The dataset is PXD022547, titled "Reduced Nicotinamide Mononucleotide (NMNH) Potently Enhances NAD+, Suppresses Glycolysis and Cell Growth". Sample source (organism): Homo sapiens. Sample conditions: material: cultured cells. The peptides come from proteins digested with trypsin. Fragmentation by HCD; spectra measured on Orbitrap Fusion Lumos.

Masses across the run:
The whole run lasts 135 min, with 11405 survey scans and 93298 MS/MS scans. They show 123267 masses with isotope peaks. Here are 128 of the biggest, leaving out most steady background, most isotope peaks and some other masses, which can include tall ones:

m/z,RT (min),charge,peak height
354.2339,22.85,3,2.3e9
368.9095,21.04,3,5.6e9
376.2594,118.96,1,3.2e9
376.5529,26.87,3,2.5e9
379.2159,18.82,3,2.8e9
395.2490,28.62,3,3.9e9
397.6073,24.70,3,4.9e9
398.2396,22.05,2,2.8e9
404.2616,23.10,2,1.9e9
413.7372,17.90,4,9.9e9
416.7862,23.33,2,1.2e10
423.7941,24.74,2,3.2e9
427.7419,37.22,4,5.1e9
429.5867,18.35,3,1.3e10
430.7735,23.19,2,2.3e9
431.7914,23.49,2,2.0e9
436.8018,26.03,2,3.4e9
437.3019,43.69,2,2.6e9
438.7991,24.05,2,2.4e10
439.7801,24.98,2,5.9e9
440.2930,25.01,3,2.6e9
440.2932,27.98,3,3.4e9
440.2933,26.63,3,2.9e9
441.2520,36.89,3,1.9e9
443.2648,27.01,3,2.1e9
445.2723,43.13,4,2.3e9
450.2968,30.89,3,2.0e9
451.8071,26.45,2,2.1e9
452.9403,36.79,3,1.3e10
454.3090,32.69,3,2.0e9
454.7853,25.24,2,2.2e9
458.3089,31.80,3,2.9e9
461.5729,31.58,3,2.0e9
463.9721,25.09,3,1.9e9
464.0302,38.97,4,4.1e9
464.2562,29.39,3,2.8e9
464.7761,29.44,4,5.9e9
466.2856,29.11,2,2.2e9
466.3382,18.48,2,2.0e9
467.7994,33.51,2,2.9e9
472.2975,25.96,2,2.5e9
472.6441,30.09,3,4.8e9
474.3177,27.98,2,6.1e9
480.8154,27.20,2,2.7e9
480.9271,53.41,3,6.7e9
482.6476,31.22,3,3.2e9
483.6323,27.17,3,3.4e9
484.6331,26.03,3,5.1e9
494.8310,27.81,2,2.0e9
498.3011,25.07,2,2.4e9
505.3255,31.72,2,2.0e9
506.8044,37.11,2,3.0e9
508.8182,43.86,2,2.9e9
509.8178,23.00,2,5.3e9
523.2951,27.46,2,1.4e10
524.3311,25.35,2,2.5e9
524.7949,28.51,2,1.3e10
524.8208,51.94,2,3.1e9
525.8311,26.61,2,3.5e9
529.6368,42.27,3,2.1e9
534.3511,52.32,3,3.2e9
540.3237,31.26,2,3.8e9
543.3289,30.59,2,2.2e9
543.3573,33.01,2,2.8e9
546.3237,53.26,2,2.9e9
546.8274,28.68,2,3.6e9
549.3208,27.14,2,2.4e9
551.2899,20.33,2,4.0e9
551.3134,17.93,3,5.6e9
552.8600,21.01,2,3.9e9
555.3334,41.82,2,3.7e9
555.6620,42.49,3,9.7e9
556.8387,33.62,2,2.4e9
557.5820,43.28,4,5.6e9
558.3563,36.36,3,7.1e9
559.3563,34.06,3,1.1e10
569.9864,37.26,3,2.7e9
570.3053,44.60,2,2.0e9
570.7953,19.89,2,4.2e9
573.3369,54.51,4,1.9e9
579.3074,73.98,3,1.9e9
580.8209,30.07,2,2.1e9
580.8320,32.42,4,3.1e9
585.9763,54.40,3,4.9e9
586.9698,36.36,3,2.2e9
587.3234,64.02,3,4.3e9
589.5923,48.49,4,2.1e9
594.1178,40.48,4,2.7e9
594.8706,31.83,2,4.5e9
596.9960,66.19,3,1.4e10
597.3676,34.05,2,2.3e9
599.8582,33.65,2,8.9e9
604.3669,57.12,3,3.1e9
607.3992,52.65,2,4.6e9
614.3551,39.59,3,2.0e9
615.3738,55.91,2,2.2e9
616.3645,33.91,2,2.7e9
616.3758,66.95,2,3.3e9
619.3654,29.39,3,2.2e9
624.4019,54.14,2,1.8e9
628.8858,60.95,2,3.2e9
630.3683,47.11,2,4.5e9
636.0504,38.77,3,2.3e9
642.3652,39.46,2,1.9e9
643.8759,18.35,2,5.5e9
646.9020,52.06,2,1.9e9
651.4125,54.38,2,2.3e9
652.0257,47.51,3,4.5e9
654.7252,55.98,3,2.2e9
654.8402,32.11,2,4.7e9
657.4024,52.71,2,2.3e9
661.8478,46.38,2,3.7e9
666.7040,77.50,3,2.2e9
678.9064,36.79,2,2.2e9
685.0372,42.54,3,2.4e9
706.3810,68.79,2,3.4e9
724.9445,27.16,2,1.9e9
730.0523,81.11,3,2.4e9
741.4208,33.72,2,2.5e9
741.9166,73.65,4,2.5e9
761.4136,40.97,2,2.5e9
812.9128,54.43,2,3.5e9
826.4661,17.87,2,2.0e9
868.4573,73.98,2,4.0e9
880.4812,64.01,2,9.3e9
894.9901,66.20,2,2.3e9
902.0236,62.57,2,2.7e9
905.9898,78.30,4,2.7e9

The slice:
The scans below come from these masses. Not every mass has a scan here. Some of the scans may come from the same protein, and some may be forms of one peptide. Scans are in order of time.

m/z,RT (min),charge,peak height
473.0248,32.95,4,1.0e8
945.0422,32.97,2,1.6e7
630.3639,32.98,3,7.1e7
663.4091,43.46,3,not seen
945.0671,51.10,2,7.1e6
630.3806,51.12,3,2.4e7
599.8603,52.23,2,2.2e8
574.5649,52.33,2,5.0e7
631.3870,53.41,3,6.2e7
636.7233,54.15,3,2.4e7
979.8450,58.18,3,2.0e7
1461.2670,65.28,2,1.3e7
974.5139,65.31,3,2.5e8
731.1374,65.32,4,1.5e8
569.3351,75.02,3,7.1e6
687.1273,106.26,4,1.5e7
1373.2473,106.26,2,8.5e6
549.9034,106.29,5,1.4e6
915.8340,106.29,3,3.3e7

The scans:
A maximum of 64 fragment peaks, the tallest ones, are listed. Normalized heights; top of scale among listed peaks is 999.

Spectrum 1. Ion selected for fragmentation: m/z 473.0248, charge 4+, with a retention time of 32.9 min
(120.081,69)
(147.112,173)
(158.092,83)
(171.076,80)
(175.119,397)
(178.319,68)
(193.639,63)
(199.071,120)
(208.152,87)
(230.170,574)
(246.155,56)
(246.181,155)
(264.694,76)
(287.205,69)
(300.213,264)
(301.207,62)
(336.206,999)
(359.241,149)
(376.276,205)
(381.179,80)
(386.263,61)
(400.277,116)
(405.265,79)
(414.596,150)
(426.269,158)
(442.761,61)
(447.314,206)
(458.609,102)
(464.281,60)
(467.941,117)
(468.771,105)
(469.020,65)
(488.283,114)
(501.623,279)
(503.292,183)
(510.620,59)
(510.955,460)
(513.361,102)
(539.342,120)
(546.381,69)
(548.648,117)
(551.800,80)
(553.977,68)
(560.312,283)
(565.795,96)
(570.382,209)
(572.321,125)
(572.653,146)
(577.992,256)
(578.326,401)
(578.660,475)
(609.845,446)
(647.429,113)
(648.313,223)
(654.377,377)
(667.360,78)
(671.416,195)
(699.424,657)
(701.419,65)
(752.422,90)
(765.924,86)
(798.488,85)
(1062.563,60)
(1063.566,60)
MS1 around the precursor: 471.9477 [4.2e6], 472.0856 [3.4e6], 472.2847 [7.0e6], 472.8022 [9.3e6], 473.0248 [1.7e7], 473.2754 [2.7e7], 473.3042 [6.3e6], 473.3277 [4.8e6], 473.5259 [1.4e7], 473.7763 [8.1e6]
Sequence: (+229.16)-RGLDVNK(+229.16)C(+57.02)EIAR
Certainty: 0.99
Protein: Coronin-1C (CORO1C, Q9ULV4)
What each peak is: 336.206 [b4(2+)] | 230.170 [cleaved tag] | 510.955 [b9(3+)] | 609.845 [y8(2+)] | 175.119 [y1] | 654.377 [b4-NH3] | 560.312 [y7(2+)] | 648.313 [y5] | 503.292 [y6(2+)] | 426.269 [b2-NH3] | 414.596 [b7(3+)] | 359.241 [y3] | 548.648 [b10(3+)] | 467.941 [b8(3+)] | 488.283 [y4] | 468.771 [precursor-NH3(4+)] | 765.924 [b9(2+)] | 158.092 [y1-NH3] | 551.800 [y7-NH3(2+)] | 667.360 [y9(2+)] | 469.020 [precursor-NH3(4+) isotope] | 193.639 [b1(2+)] | 442.761 [b6(2+)] | 246.155 [y2]

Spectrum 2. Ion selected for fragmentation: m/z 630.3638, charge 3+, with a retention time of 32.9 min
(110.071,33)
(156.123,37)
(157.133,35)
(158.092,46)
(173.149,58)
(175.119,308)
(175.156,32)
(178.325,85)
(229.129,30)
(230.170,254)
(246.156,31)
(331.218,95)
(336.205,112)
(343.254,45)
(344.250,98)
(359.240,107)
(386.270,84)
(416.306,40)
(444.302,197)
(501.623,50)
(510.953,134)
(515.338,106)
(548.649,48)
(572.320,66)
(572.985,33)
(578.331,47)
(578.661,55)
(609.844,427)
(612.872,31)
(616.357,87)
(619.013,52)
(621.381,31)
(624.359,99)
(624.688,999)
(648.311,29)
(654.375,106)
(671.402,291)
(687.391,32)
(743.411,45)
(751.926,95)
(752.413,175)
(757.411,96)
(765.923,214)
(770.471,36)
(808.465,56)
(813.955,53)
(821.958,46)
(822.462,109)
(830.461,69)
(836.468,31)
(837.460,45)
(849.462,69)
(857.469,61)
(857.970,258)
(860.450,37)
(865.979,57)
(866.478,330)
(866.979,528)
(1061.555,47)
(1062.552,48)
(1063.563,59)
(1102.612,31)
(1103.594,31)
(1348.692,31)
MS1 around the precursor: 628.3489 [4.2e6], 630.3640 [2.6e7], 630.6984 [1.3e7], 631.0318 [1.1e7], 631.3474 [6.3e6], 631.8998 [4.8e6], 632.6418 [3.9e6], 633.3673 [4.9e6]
Same neutral mass as scan 1, at another charge and at about the same time. Shared peaks include scan 1's b4(2+), b9(2+), y1, y2, y3, y5 and y8(2+).
Sequence: (+229.16)-RGLDVNK(+229.16)C(+57.02)EIAR
Certainty: 0.99
Protein: Coronin-1C (CORO1C, Q9ULV4)
What each peak is: 624.688 [precursor-NH3(3+)] | 609.844 [y8(2+)] | 175.119 [y1] | 671.402 [b4] | 230.170 [cleaved tag] | 765.923 [b9(2+)] | 752.413 [y11(2+)] | 336.205 [b4(2+)] | 822.462 [b10(2+)] | 359.240 [y3] | 654.375 [b4-NH3] | 624.359 [precursor-H2O(3+)] | 757.411 [b9-NH3(2+)] | 386.270 [b1] | 813.955 [b10-NH3(2+)] | 158.092 [y1-NH3] | 743.411 [y11-H2O(2+)] | 770.471 [b5] | 612.872 [b7-NH3(2+)] | 246.156 [y2] | 229.129 [y2-NH3] | 648.311 [y5]

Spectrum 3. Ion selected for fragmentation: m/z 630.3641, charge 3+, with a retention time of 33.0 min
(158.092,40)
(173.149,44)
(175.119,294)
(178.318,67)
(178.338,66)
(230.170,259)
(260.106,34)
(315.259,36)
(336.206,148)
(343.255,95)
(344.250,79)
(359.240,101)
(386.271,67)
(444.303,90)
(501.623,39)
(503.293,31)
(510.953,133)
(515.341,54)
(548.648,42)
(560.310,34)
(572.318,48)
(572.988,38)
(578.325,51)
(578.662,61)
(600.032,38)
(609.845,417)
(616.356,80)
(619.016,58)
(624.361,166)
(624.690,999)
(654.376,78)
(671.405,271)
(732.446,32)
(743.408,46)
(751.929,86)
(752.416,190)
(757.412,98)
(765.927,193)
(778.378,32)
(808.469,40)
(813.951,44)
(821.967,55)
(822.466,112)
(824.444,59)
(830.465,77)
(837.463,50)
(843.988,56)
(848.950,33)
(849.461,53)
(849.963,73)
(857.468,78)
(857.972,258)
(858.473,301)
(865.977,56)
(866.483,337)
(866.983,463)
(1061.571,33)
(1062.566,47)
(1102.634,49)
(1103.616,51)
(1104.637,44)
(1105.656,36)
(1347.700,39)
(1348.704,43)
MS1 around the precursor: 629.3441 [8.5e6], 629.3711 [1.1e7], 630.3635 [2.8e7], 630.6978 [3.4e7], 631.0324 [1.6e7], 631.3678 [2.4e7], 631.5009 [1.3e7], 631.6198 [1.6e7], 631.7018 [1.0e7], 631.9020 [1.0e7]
Same neutral mass as scan 1, in a different charge state and at about the same time. The peaks in common include scan 1's b4(2+), b9(2+), y1, y3, y6(2+), y7(2+) and y8(2+).
Sequence: (+229.16)-RGLDVNK(+229.16)C(+57.02)EIAR
Certainty: 0.99
Protein: Coronin-1C (CORO1C, Q9ULV4)
What each peak is: 624.690 [precursor-NH3(3+)] | 609.845 [y8(2+)] | 175.119 [y1] | 671.405 [b4] | 230.170 [cleaved tag] | 765.927 [b9(2+)] | 752.416 [y11(2+)] | 624.361 [precursor-H2O(3+)] | 336.206 [b4(2+)] | 822.466 [b10(2+)] | 359.240 [y3] | 757.412 [b9-NH3(2+)] | 654.376 [b4-NH3] | 386.271 [b1] | 743.408 [y11-H2O(2+)] | 813.951 [b10-NH3(2+)] | 158.092 [y1-NH3] | 560.310 [y7(2+)] | 503.293 [y6(2+)]

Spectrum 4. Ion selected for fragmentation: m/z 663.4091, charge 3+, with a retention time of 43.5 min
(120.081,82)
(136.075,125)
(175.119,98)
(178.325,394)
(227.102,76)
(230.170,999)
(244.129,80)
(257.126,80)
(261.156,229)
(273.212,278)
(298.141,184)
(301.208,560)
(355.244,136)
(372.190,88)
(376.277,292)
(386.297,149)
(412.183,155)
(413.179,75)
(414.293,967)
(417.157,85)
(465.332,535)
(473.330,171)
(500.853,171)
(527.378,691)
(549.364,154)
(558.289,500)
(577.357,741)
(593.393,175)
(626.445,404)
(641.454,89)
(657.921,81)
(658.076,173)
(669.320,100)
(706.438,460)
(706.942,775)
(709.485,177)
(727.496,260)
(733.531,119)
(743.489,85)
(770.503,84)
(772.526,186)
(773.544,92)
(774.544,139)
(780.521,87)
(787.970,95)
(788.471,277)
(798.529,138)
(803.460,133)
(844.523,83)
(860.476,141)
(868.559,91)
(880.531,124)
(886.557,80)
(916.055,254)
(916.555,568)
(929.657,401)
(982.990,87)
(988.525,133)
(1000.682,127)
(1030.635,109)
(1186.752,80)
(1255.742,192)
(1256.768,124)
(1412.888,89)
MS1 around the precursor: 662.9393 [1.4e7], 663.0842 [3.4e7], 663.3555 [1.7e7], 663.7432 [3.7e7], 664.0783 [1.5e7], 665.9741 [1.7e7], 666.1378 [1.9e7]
Sequence: (+229.16)-ALYPEGQAPVK(+229.16)K(+229.16)
Certainty: 0.99
Protein: Transgelin-2 (TAGLN2, P37802)
What each peak is: 230.170 [cleaved tag] | 414.293 [b2] | 706.942 [y9(2+) isotope] | 577.357 [b3] | 301.208 [b1] | 465.332 [y4(2+)] | 706.438 [y9(2+)] | 929.657 [y4] | 376.277 [y1] | 273.212 [a1] | 593.393 [y7(2+)] | 500.853 [y5(2+)] | 412.183 [internal-PEGQ] | 549.364 [a3] | 386.297 [a2] | 860.476 [b6] | 803.460 [b5] | 988.525 [b7] | 1000.682 [y5] | 136.075 [immonium Y] | 733.531 [y2] | 787.970 [y10(2+)] | 844.523 [y11(2+)] | 657.921 [y8(2+)] | 257.126 [internal-GQA]

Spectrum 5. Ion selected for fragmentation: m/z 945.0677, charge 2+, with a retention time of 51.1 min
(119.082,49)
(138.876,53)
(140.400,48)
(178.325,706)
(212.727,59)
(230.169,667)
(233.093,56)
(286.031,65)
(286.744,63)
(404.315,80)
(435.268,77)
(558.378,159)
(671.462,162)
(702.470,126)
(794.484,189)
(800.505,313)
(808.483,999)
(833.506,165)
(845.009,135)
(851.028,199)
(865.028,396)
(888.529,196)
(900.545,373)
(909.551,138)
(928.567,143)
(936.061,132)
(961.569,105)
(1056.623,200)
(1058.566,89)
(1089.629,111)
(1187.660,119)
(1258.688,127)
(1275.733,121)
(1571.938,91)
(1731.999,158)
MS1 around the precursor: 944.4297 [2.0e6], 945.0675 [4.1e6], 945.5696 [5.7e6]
Sequence: ISK(+229.16)LEQQMAK(+229.16)IAA
Certainty: 0.99
Protein: Coronin-1C (CORO1C, Q9ULV4)
What each peak is: 808.483 [b10(2+)] | 230.169 [cleaved tag] | 865.028 [b11(2+)] | 900.545 [b12(2+)] | 800.505 [b5] | 1056.623 [b7] | 888.529 [y12(2+)] | 833.506 [y6] | 671.462 [b4] | 558.378 [b3] | 928.567 [b6] | 845.009 [y11(2+)] | 936.061 [precursor-H2O(2+)] | 1258.688 [b9] | 702.470 [y5] | 1187.660 [b8] | 1089.629 [y8] | 961.569 [y7]

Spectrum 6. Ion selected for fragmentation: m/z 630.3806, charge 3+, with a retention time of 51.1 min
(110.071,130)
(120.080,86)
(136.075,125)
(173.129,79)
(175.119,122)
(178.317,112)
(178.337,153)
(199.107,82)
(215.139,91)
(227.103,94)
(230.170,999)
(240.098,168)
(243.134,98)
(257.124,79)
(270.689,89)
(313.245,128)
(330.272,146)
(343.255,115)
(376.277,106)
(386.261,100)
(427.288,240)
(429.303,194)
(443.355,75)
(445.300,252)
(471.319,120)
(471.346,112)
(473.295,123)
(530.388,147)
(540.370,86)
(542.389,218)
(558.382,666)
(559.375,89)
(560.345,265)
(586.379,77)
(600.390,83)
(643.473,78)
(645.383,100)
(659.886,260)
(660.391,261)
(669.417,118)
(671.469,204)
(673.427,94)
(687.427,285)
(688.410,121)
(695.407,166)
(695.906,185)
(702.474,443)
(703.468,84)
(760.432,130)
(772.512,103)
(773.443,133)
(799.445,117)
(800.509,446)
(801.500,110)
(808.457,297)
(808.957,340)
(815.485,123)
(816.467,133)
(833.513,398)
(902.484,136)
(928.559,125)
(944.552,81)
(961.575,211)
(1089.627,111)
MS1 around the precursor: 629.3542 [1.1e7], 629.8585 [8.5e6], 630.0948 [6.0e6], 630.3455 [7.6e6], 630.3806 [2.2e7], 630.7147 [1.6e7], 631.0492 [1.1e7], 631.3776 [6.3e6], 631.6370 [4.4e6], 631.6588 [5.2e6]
Same neutral mass as scan 5, in a different charge state and at about the same time. The peaks in common include that scan's b3, b4, b5, b6, y5, y6, y7 and y8.
Sequence: ISK(+229.16)LEQQMAK(+229.16)IAA
Certainty: 0.99
Protein: Coronin-1C (CORO1C, Q9ULV4)
What each peak is: 230.170 [cleaved tag] | 558.382 [b3] | 800.509 [b5] | 702.474 [y5] | 833.513 [y6] | 687.427 [internal-SK(+229.16)LE] | 560.345 [internal-MAK(+229.16)] | 542.389 [internal-AK(+229.16)I] | 961.575 [y7] | 671.469 [b4] | 530.388 [a3] | 928.559 [b6] | 1089.627 [y8] | 772.512 [a5] | 673.427 [internal-MAK(+229.16)I] | 270.689 [b3-H2O(2+)] | 540.370 [b3-H2O] | 600.390 [internal-K(+229.16)LE] | 944.552 [y7-NH3] | 173.129 [a2] | 643.473 [a4]

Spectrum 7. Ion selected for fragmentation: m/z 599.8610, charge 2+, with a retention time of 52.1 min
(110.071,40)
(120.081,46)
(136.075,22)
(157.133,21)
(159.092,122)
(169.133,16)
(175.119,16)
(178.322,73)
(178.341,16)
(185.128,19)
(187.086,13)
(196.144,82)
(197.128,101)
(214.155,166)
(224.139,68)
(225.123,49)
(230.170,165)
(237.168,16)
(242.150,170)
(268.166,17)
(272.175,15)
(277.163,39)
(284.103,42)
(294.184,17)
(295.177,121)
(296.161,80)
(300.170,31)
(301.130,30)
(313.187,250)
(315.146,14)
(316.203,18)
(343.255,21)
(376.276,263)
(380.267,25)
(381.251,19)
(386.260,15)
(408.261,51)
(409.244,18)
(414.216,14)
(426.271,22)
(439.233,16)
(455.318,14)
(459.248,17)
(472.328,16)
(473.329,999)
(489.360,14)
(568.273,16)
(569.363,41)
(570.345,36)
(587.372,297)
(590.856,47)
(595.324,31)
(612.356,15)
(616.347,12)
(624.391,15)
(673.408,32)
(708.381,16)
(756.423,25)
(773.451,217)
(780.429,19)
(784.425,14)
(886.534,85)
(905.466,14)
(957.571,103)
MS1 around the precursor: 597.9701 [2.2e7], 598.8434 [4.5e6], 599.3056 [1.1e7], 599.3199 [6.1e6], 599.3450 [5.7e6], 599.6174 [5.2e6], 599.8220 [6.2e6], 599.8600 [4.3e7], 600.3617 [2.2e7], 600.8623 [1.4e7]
Sequence: QLALWNPK(+229.16)
Certainty: 0.99
Protein: Coronin-1C (CORO1C, Q9ULV4)
What each peak is: 473.329 [y2] | 587.372 [y3] | 376.276 [y1] | 313.187 [b3] | 773.451 [y4] | 242.150 [b2] | 214.155 [a2] | 230.170 [cleaved tag] | 159.092 [immonium W] | 295.177 [b3-H2O] | 957.571 [y6] | 886.534 [y5] | 296.161 [b3-NH3] | 224.139 [b2-H2O] | 408.261 [b4-H2O] | 225.123 [b2-NH3] | 590.856 [precursor-H2O(2+)] | 569.363 [y3-H2O] | 570.345 [y3-NH3] | 595.324 [b5-NH3] | 300.170 [internal-LW] | 301.130 [internal-WN] | 756.423 [y4-NH3] | 426.271 [b4] | 157.133 [internal-LA-CO] | 185.128 [internal-LA] | 409.244 [b4-NH3] | 708.381 [b6-H2O] | 272.175 [internal-LW-CO] | 612.356 [b5] | 455.318 [y2-H2O] | 414.216 [internal-LWN]

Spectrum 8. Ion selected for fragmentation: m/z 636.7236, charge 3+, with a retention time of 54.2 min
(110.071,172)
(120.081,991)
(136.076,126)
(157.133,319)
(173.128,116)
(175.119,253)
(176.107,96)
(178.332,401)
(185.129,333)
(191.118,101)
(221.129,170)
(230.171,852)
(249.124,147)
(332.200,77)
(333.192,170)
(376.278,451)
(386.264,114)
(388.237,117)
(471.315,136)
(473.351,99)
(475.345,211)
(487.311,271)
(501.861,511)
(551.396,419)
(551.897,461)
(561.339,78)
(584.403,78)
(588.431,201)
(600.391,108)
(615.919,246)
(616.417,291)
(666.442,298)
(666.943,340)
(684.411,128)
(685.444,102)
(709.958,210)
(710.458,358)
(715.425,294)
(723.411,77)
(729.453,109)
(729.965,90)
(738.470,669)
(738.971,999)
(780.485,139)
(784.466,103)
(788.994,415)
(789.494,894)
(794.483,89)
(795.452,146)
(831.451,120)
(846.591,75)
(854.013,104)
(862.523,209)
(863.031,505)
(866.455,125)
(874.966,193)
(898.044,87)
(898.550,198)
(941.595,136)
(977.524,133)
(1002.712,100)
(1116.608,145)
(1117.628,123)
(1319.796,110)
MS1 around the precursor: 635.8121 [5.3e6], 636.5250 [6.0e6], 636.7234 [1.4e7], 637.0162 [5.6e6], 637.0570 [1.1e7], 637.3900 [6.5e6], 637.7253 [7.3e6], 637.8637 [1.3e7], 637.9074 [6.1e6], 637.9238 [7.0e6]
Sequence: unidentified

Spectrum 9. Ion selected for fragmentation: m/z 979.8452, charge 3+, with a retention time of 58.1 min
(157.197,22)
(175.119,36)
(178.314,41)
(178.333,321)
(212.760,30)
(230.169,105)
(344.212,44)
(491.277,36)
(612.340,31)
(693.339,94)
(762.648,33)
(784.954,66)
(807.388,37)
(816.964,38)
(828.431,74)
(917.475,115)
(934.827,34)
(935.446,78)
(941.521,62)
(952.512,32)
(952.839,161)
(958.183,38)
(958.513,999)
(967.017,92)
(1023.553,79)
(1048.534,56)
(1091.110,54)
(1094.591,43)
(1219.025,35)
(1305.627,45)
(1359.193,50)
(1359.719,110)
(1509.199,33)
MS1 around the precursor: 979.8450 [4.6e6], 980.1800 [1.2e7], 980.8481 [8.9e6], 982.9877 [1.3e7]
Sequence: (+229.16)-NFSDNQLQEGK(+229.16)NVIGLQM(+15.99)GTNR
Certainty: 0.99
Protein: Transgelin-2 (TAGLN2, P37802)
What each peak is: 958.513 [b13-NH3(2+)] | 917.475 [b12(2+)] | 230.169 [cleaved tag] | 693.339 [b4] | 967.017 [b13(2+)] | 1023.553 [b14(2+)] | 935.446 [b6] | 828.431 [y8-CH4SO] | 784.954 [y13-CH4SO(2+)] | 941.521 [y9-CH4SO] | 1048.534 [b7] | 1305.627 [b9] | 344.212 [b1] | 816.964 [y13(2+)] | 807.388 [b5] | 175.119 [y1] | 491.277 [b2]

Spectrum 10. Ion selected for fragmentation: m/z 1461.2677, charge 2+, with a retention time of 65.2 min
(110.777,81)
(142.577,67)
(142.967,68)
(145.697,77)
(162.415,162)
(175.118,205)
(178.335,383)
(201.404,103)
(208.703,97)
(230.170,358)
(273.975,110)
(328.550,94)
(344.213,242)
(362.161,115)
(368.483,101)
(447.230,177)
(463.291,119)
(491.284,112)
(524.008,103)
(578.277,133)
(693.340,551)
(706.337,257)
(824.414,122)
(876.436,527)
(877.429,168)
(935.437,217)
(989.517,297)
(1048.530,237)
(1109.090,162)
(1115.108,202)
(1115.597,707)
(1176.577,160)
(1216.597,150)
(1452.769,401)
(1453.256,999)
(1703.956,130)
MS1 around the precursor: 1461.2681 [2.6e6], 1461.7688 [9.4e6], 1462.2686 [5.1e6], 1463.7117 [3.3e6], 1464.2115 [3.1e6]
Against scan 9, this peptide measures about 15.99 Da lighter. The peaks in common include that scan's b1, b2, b4, b6, b7 and y1.
Sequence: (+229.16)-NFSDNQLQEGK(+229.16)NVIGLQMGTNR
Certainty: 0.99
Protein: Transgelin-2 (TAGLN2, P37802)
What each peak is: 693.340 [b4] | 876.436 [y8] | 1452.769 [precursor-NH3(2+)] | 230.170 [cleaved tag] | 989.517 [y9] | 706.337 [y6] | 344.213 [b1] | 1048.530 [b7] | 935.437 [b6] | 175.118 [y1] | 1115.108 [y18(2+)] | 447.230 [y4] | 1176.577 [b8] | 578.277 [y5] | 463.291 [a2] | 491.284 [b2]

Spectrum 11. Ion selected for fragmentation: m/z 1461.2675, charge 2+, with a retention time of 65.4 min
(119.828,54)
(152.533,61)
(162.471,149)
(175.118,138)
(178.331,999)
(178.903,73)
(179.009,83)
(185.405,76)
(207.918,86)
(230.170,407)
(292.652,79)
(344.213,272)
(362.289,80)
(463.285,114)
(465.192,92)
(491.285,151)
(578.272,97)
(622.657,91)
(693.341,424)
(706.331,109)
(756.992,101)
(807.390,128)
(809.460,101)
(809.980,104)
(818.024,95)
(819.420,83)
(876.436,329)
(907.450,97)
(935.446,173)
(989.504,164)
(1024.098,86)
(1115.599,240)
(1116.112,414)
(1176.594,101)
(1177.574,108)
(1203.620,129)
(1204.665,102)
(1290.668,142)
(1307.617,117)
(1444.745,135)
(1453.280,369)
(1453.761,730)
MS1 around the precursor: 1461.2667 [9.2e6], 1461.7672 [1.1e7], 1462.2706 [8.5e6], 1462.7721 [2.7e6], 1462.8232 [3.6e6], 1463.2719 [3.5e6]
The same precursor as scan 10 and at about the same time. The peaks in common include scan 10's b4, b6, b8, y1, y5, y6, y8 and y9.
Sequence: (+229.16)-NFSDNQLQEGK(+229.16)NVIGLQMGTNR
Certainty: 0.99
Protein: Transgelin-2 (TAGLN2, P37802)
What each peak is: 693.341 [b4] | 230.170 [cleaved tag] | 876.436 [y8] | 344.213 [b1] | 935.446 [b6] | 989.504 [y9] | 491.285 [b2] | 175.118 [y1] | 807.390 [b5] | 463.285 [a2] | 706.331 [y6] | 1176.594 [b8] | 907.450 [a6] | 578.272 [y5] | 819.420 [y7]

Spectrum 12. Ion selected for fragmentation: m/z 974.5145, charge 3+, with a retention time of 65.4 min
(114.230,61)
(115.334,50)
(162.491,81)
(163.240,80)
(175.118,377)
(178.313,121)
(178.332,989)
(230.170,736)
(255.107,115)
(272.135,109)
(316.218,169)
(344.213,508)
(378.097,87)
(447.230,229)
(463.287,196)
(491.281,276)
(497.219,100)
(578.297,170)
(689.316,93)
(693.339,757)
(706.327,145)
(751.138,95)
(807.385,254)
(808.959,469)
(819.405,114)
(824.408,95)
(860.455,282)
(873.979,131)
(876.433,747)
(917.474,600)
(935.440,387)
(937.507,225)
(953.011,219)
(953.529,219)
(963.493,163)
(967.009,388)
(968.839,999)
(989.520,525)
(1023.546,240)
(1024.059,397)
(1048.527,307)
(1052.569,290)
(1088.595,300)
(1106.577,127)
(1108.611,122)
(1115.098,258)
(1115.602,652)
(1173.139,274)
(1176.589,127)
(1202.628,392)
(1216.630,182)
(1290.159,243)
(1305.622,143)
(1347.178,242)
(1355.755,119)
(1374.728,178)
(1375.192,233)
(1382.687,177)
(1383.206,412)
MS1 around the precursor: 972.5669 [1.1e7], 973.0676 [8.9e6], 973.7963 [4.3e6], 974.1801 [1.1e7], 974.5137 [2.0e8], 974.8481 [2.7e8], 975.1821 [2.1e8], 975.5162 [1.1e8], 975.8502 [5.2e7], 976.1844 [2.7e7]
The same neutral mass as scan 10, at another charge and at about the same time. Recurring here: that scan's b7, b8, y1, y4, y6, y8, y9 and y18(2+).
Sequence: (+229.16)-NFSDNQLQEGK(+229.16)NVIGLQMGTNR
Certainty: 0.99
Protein: Transgelin-2 (TAGLN2, P37802)
What each peak is: 968.839 [precursor-NH3(3+)] | 693.339 [b4] | 876.433 [y8] | 230.170 [cleaved tag] | 1115.602 [y18(2+) isotope] | 917.474 [b12(2+)] | 989.520 [y9] | 344.213 [b1] | 808.959 [y13(2+)] | 1202.628 [y11] | 967.009 [b13(2+)] | 935.440 [b6] | 175.118 [y1] | 1048.527 [b7] | 1088.595 [y10] | 860.455 [b11(2+)] | 491.281 [b2] | 1115.098 [y18(2+)] | 807.385 [b5] | 1023.546 [b14(2+)] | 447.230 [y4] | 937.507 [y15(2+)] | 463.287 [a2] | 316.218 [a1] | 706.327 [y6] | 1305.622 [b9] | 1176.589 [b8] | 1106.577 [y18-NH3(2+)] | 1108.611 [b16(2+)] | 819.405 [y7] | 272.135 [y2-NH3]

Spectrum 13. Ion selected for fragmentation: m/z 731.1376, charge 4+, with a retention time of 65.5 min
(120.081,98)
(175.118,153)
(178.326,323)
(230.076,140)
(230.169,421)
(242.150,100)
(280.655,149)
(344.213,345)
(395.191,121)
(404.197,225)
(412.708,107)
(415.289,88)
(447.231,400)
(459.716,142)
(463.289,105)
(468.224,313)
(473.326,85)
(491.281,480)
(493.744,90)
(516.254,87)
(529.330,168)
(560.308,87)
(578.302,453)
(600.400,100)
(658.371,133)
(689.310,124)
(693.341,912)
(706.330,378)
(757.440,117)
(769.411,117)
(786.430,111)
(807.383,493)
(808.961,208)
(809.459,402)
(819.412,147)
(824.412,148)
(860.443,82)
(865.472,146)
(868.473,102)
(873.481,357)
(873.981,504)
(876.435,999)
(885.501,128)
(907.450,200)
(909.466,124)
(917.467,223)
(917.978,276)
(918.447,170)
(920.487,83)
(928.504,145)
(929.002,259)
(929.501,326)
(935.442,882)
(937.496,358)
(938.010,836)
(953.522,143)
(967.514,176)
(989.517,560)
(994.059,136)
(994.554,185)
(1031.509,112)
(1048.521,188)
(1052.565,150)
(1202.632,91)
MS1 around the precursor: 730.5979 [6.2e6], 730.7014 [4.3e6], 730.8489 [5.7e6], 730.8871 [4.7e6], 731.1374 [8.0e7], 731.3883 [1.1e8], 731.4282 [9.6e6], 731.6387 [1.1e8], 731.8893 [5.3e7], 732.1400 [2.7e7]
The same neutral mass as scan 12, in a different charge state and at about the same time. Recurring here: that scan's y1, y4, y6, y7, y8, y9, y11 and y13(2+).
Sequence: (+229.16)-NFSDNQLQEGK(+229.16)NVIGLQMGTNR
Certainty: 0.99
Protein: Transgelin-2 (TAGLN2, P37802)
What each peak is: 876.435 [y8] | 693.341 [b4] | 935.442 [b6] | 989.517 [y9] | 873.981 [y14(2+) isotope] | 807.383 [b5] | 491.281 [b2] | 230.169 [cleaved tag] | 809.459 [y13(2+) isotope] | 447.231 [y4] | 706.330 [y6] | 873.481 [y14(2+)] | 344.213 [b1] | 929.501 [y15-NH3(2+) isotope] | 929.002 [y15-NH3(2+)] | 917.467 [b12(2+)] | 808.961 [y13(2+)] | 907.450 [a6] | 1048.521 [b7] | 994.554 [y16(2+) isotope] | 529.330 [internal-GK(+229.16)N] | 175.118 [y1] | 819.412 [y7] | 928.504 [y15-H2O(2+)] | 230.076 [internal-DN] | 994.059 [y16(2+)] | 658.371 [internal-EGK(+229.16)N] | 689.310 [y6-NH3] | 1031.509 [b7-NH3] | 463.289 [a2] | 242.150 [internal-QL] | 120.081 [immonium F] | 1202.632 [y11] | 415.289 [internal-GK(+229.16)] | 560.308 [b3-H2O]

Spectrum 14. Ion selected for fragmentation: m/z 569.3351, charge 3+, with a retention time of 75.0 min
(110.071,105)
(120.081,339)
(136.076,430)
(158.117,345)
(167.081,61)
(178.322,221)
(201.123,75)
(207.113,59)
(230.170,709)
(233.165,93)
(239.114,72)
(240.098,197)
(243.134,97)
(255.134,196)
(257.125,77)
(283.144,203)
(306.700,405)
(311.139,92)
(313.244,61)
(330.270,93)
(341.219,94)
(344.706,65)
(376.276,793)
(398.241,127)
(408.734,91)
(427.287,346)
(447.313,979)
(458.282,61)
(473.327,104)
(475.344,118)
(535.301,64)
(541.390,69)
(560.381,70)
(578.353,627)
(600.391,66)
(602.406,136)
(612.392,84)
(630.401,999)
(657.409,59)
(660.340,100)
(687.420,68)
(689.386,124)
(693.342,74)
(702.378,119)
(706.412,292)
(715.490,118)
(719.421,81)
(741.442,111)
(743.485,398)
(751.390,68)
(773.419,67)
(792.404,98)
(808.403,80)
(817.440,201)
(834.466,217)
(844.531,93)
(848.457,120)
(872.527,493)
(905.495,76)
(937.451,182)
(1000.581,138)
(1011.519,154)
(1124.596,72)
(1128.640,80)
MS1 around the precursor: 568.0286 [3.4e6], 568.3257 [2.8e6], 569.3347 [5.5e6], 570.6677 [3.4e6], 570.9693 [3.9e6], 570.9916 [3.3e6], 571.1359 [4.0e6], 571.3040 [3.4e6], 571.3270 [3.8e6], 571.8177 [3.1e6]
Sequence: (+229.16)-ISK(+72.02)LEQQMAK(+229.16)
Certainty: 0.75
Alternatives: something unlisted, probability 0.25
Protein: Coronin-1C (CORO1C, Q9ULV4), if the peptide is right
What each peak is: 630.401 [b3] | 447.313 [y2] | 376.276 [y1] | 230.170 [cleaved tag] | 578.353 [y3] | 872.527 [b5] | 306.700 [b3-H2O(2+)] | 743.485 [b4] | 706.412 [y4] | 834.466 [y5] | 817.440 [y5-NH3] | 1000.581 [b6] | 602.406 [a3] | 689.386 [y4-NH3] | 715.490 [a4] | 243.134 [internal-LE] | 844.531 [a5] | 612.392 [b3-H2O] | 1128.640 [b7] | 257.125 [internal-QQ]

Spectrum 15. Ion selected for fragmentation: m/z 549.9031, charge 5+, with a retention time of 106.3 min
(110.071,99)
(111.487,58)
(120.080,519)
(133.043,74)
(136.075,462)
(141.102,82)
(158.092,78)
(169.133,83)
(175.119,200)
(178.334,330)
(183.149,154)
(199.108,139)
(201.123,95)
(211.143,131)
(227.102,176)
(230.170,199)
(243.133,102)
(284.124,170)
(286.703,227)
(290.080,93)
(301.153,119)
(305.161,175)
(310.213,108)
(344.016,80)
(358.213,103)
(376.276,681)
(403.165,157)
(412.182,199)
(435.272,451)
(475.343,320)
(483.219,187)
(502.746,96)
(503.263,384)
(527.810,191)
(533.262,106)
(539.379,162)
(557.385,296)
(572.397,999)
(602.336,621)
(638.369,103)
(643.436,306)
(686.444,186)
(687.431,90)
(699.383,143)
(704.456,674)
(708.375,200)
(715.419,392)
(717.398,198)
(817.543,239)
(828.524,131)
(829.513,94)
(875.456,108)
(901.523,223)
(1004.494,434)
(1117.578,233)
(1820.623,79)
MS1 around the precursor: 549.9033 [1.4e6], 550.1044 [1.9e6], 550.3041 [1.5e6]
Sequence: (+229.16)-DGTVLC(+57.02)ELINALYPEGQAPVK(+229.16)
Certainty: 0.99
Protein: Transgelin-2 (TAGLN2, P37802)
What each peak is: 572.397 [y3] | 376.276 [y1] | 602.336 [b4] | 136.075 [immonium Y] | 1004.494 [b7] | 715.419 [b5] | 503.263 [b3] | 475.343 [y2] | 643.436 [y4] | 1117.578 [b8] | 286.703 [y3(2+)] | 230.170 [cleaved tag] | 412.182 [internal-PEGQ] | 527.810 [y8(2+)] | 483.219 [internal-PEGQA] | 227.102 [internal-PE] | 284.124 [internal-PEG] | 403.165 [internal-LC(+57.02)E] | 199.108 [internal-PE-CO] | 875.456 [b6] | 243.133 [internal-EL] | 201.123 [internal-TV] | 290.080 [internal-C(+57.02)E] | 133.043 [immonium C(cam)]

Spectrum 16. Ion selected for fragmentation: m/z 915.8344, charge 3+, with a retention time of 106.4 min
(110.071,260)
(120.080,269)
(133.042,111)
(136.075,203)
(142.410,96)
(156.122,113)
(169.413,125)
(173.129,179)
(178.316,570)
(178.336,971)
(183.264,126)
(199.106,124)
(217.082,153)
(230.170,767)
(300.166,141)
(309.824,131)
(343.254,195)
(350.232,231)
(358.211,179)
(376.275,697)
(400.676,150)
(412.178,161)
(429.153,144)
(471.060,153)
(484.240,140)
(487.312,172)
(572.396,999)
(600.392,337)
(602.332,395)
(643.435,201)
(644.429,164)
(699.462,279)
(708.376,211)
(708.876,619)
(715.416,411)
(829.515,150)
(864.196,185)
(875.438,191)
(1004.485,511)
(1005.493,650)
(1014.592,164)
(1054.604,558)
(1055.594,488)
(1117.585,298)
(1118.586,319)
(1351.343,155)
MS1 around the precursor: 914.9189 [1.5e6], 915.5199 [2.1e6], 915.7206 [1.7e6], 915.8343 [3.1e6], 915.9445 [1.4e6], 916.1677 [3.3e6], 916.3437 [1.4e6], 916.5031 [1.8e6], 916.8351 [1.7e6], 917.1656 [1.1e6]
Same neutral mass as scan 15, at another charge and at about the same time. The peaks in common include that scan's b4, b5, b6, b7, b8, y1, y3 and y4.
Sequence: (+229.16)-DGTVLC(+57.02)ELINALYPEGQAPVK(+229.16)
Certainty: 0.90
Protein: Transgelin-2 (TAGLN2, P37802)
What each peak is: 572.396 [y3] | 230.170 [cleaved tag] | 376.275 [y1] | 1054.604 [y8] | 1004.485 [b7] | 715.416 [b5] | 602.332 [b4] | 1118.586 [b8 isotope] | 1117.585 [b8] | 136.075 [immonium Y] | 643.435 [y4] | 875.438 [b6] | 412.178 [internal-PEGQ] | 133.042 [immonium C(cam)]

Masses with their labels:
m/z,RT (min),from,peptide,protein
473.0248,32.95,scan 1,(+229.16)-RGLDVNK(+229.16)C(+57.02)EIAR,CORO1C
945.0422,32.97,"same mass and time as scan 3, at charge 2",(+229.16)-RGLDVNK(+229.16)C(+57.02)EIAR,CORO1C
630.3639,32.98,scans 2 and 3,(+229.16)-RGLDVNK(+229.16)C(+57.02)EIAR,CORO1C
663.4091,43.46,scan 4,(+229.16)-ALYPEGQAPVK(+229.16)K(+229.16),TAGLN2
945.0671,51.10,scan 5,ISK(+229.16)LEQQMAK(+229.16)IAA,CORO1C
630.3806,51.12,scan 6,ISK(+229.16)LEQQMAK(+229.16)IAA,CORO1C
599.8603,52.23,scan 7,QLALWNPK(+229.16),CORO1C
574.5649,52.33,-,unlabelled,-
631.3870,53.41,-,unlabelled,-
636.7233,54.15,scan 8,unlabelled,-
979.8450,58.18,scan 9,(+229.16)-NFSDNQLQEGK(+229.16)NVIGLQM(+15.99)GTNR,TAGLN2
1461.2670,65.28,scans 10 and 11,(+229.16)-NFSDNQLQEGK(+229.16)NVIGLQMGTNR,TAGLN2
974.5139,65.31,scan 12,(+229.16)-NFSDNQLQEGK(+229.16)NVIGLQMGTNR,TAGLN2
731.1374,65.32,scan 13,(+229.16)-NFSDNQLQEGK(+229.16)NVIGLQMGTNR,TAGLN2
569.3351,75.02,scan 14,(+229.16)-ISK(+72.02)LEQQMAK(+229.16) (uncertain),"CORO1C, if the peptide is right"
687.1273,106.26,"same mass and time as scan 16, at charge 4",(+229.16)-DGTVLC(+57.02)ELINALYPEGQAPVK(+229.16),TAGLN2
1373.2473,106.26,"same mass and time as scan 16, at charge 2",(+229.16)-DGTVLC(+57.02)ELINALYPEGQAPVK(+229.16),TAGLN2
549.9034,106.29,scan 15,(+229.16)-DGTVLC(+57.02)ELINALYPEGQAPVK(+229.16),TAGLN2
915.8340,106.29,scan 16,(+229.16)-DGTVLC(+57.02)ELINALYPEGQAPVK(+229.16),TAGLN2

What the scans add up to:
- Scans 1, 2, 3, 5, 6 and 7: 3 peptides of Coronin-1C (CORO1C, Q9ULV4). These scans cover residues 244-251, 323-334 and 462-474 of its 474 residues. Scan 14 may belong here too.
- Scans 4, 9, 10, 11, 12, 13, 15 and 16: 3 peptides of Transgelin-2 (TAGLN2, P37802). These scans cover residues 58-79 and 161-182 of its 199 residues.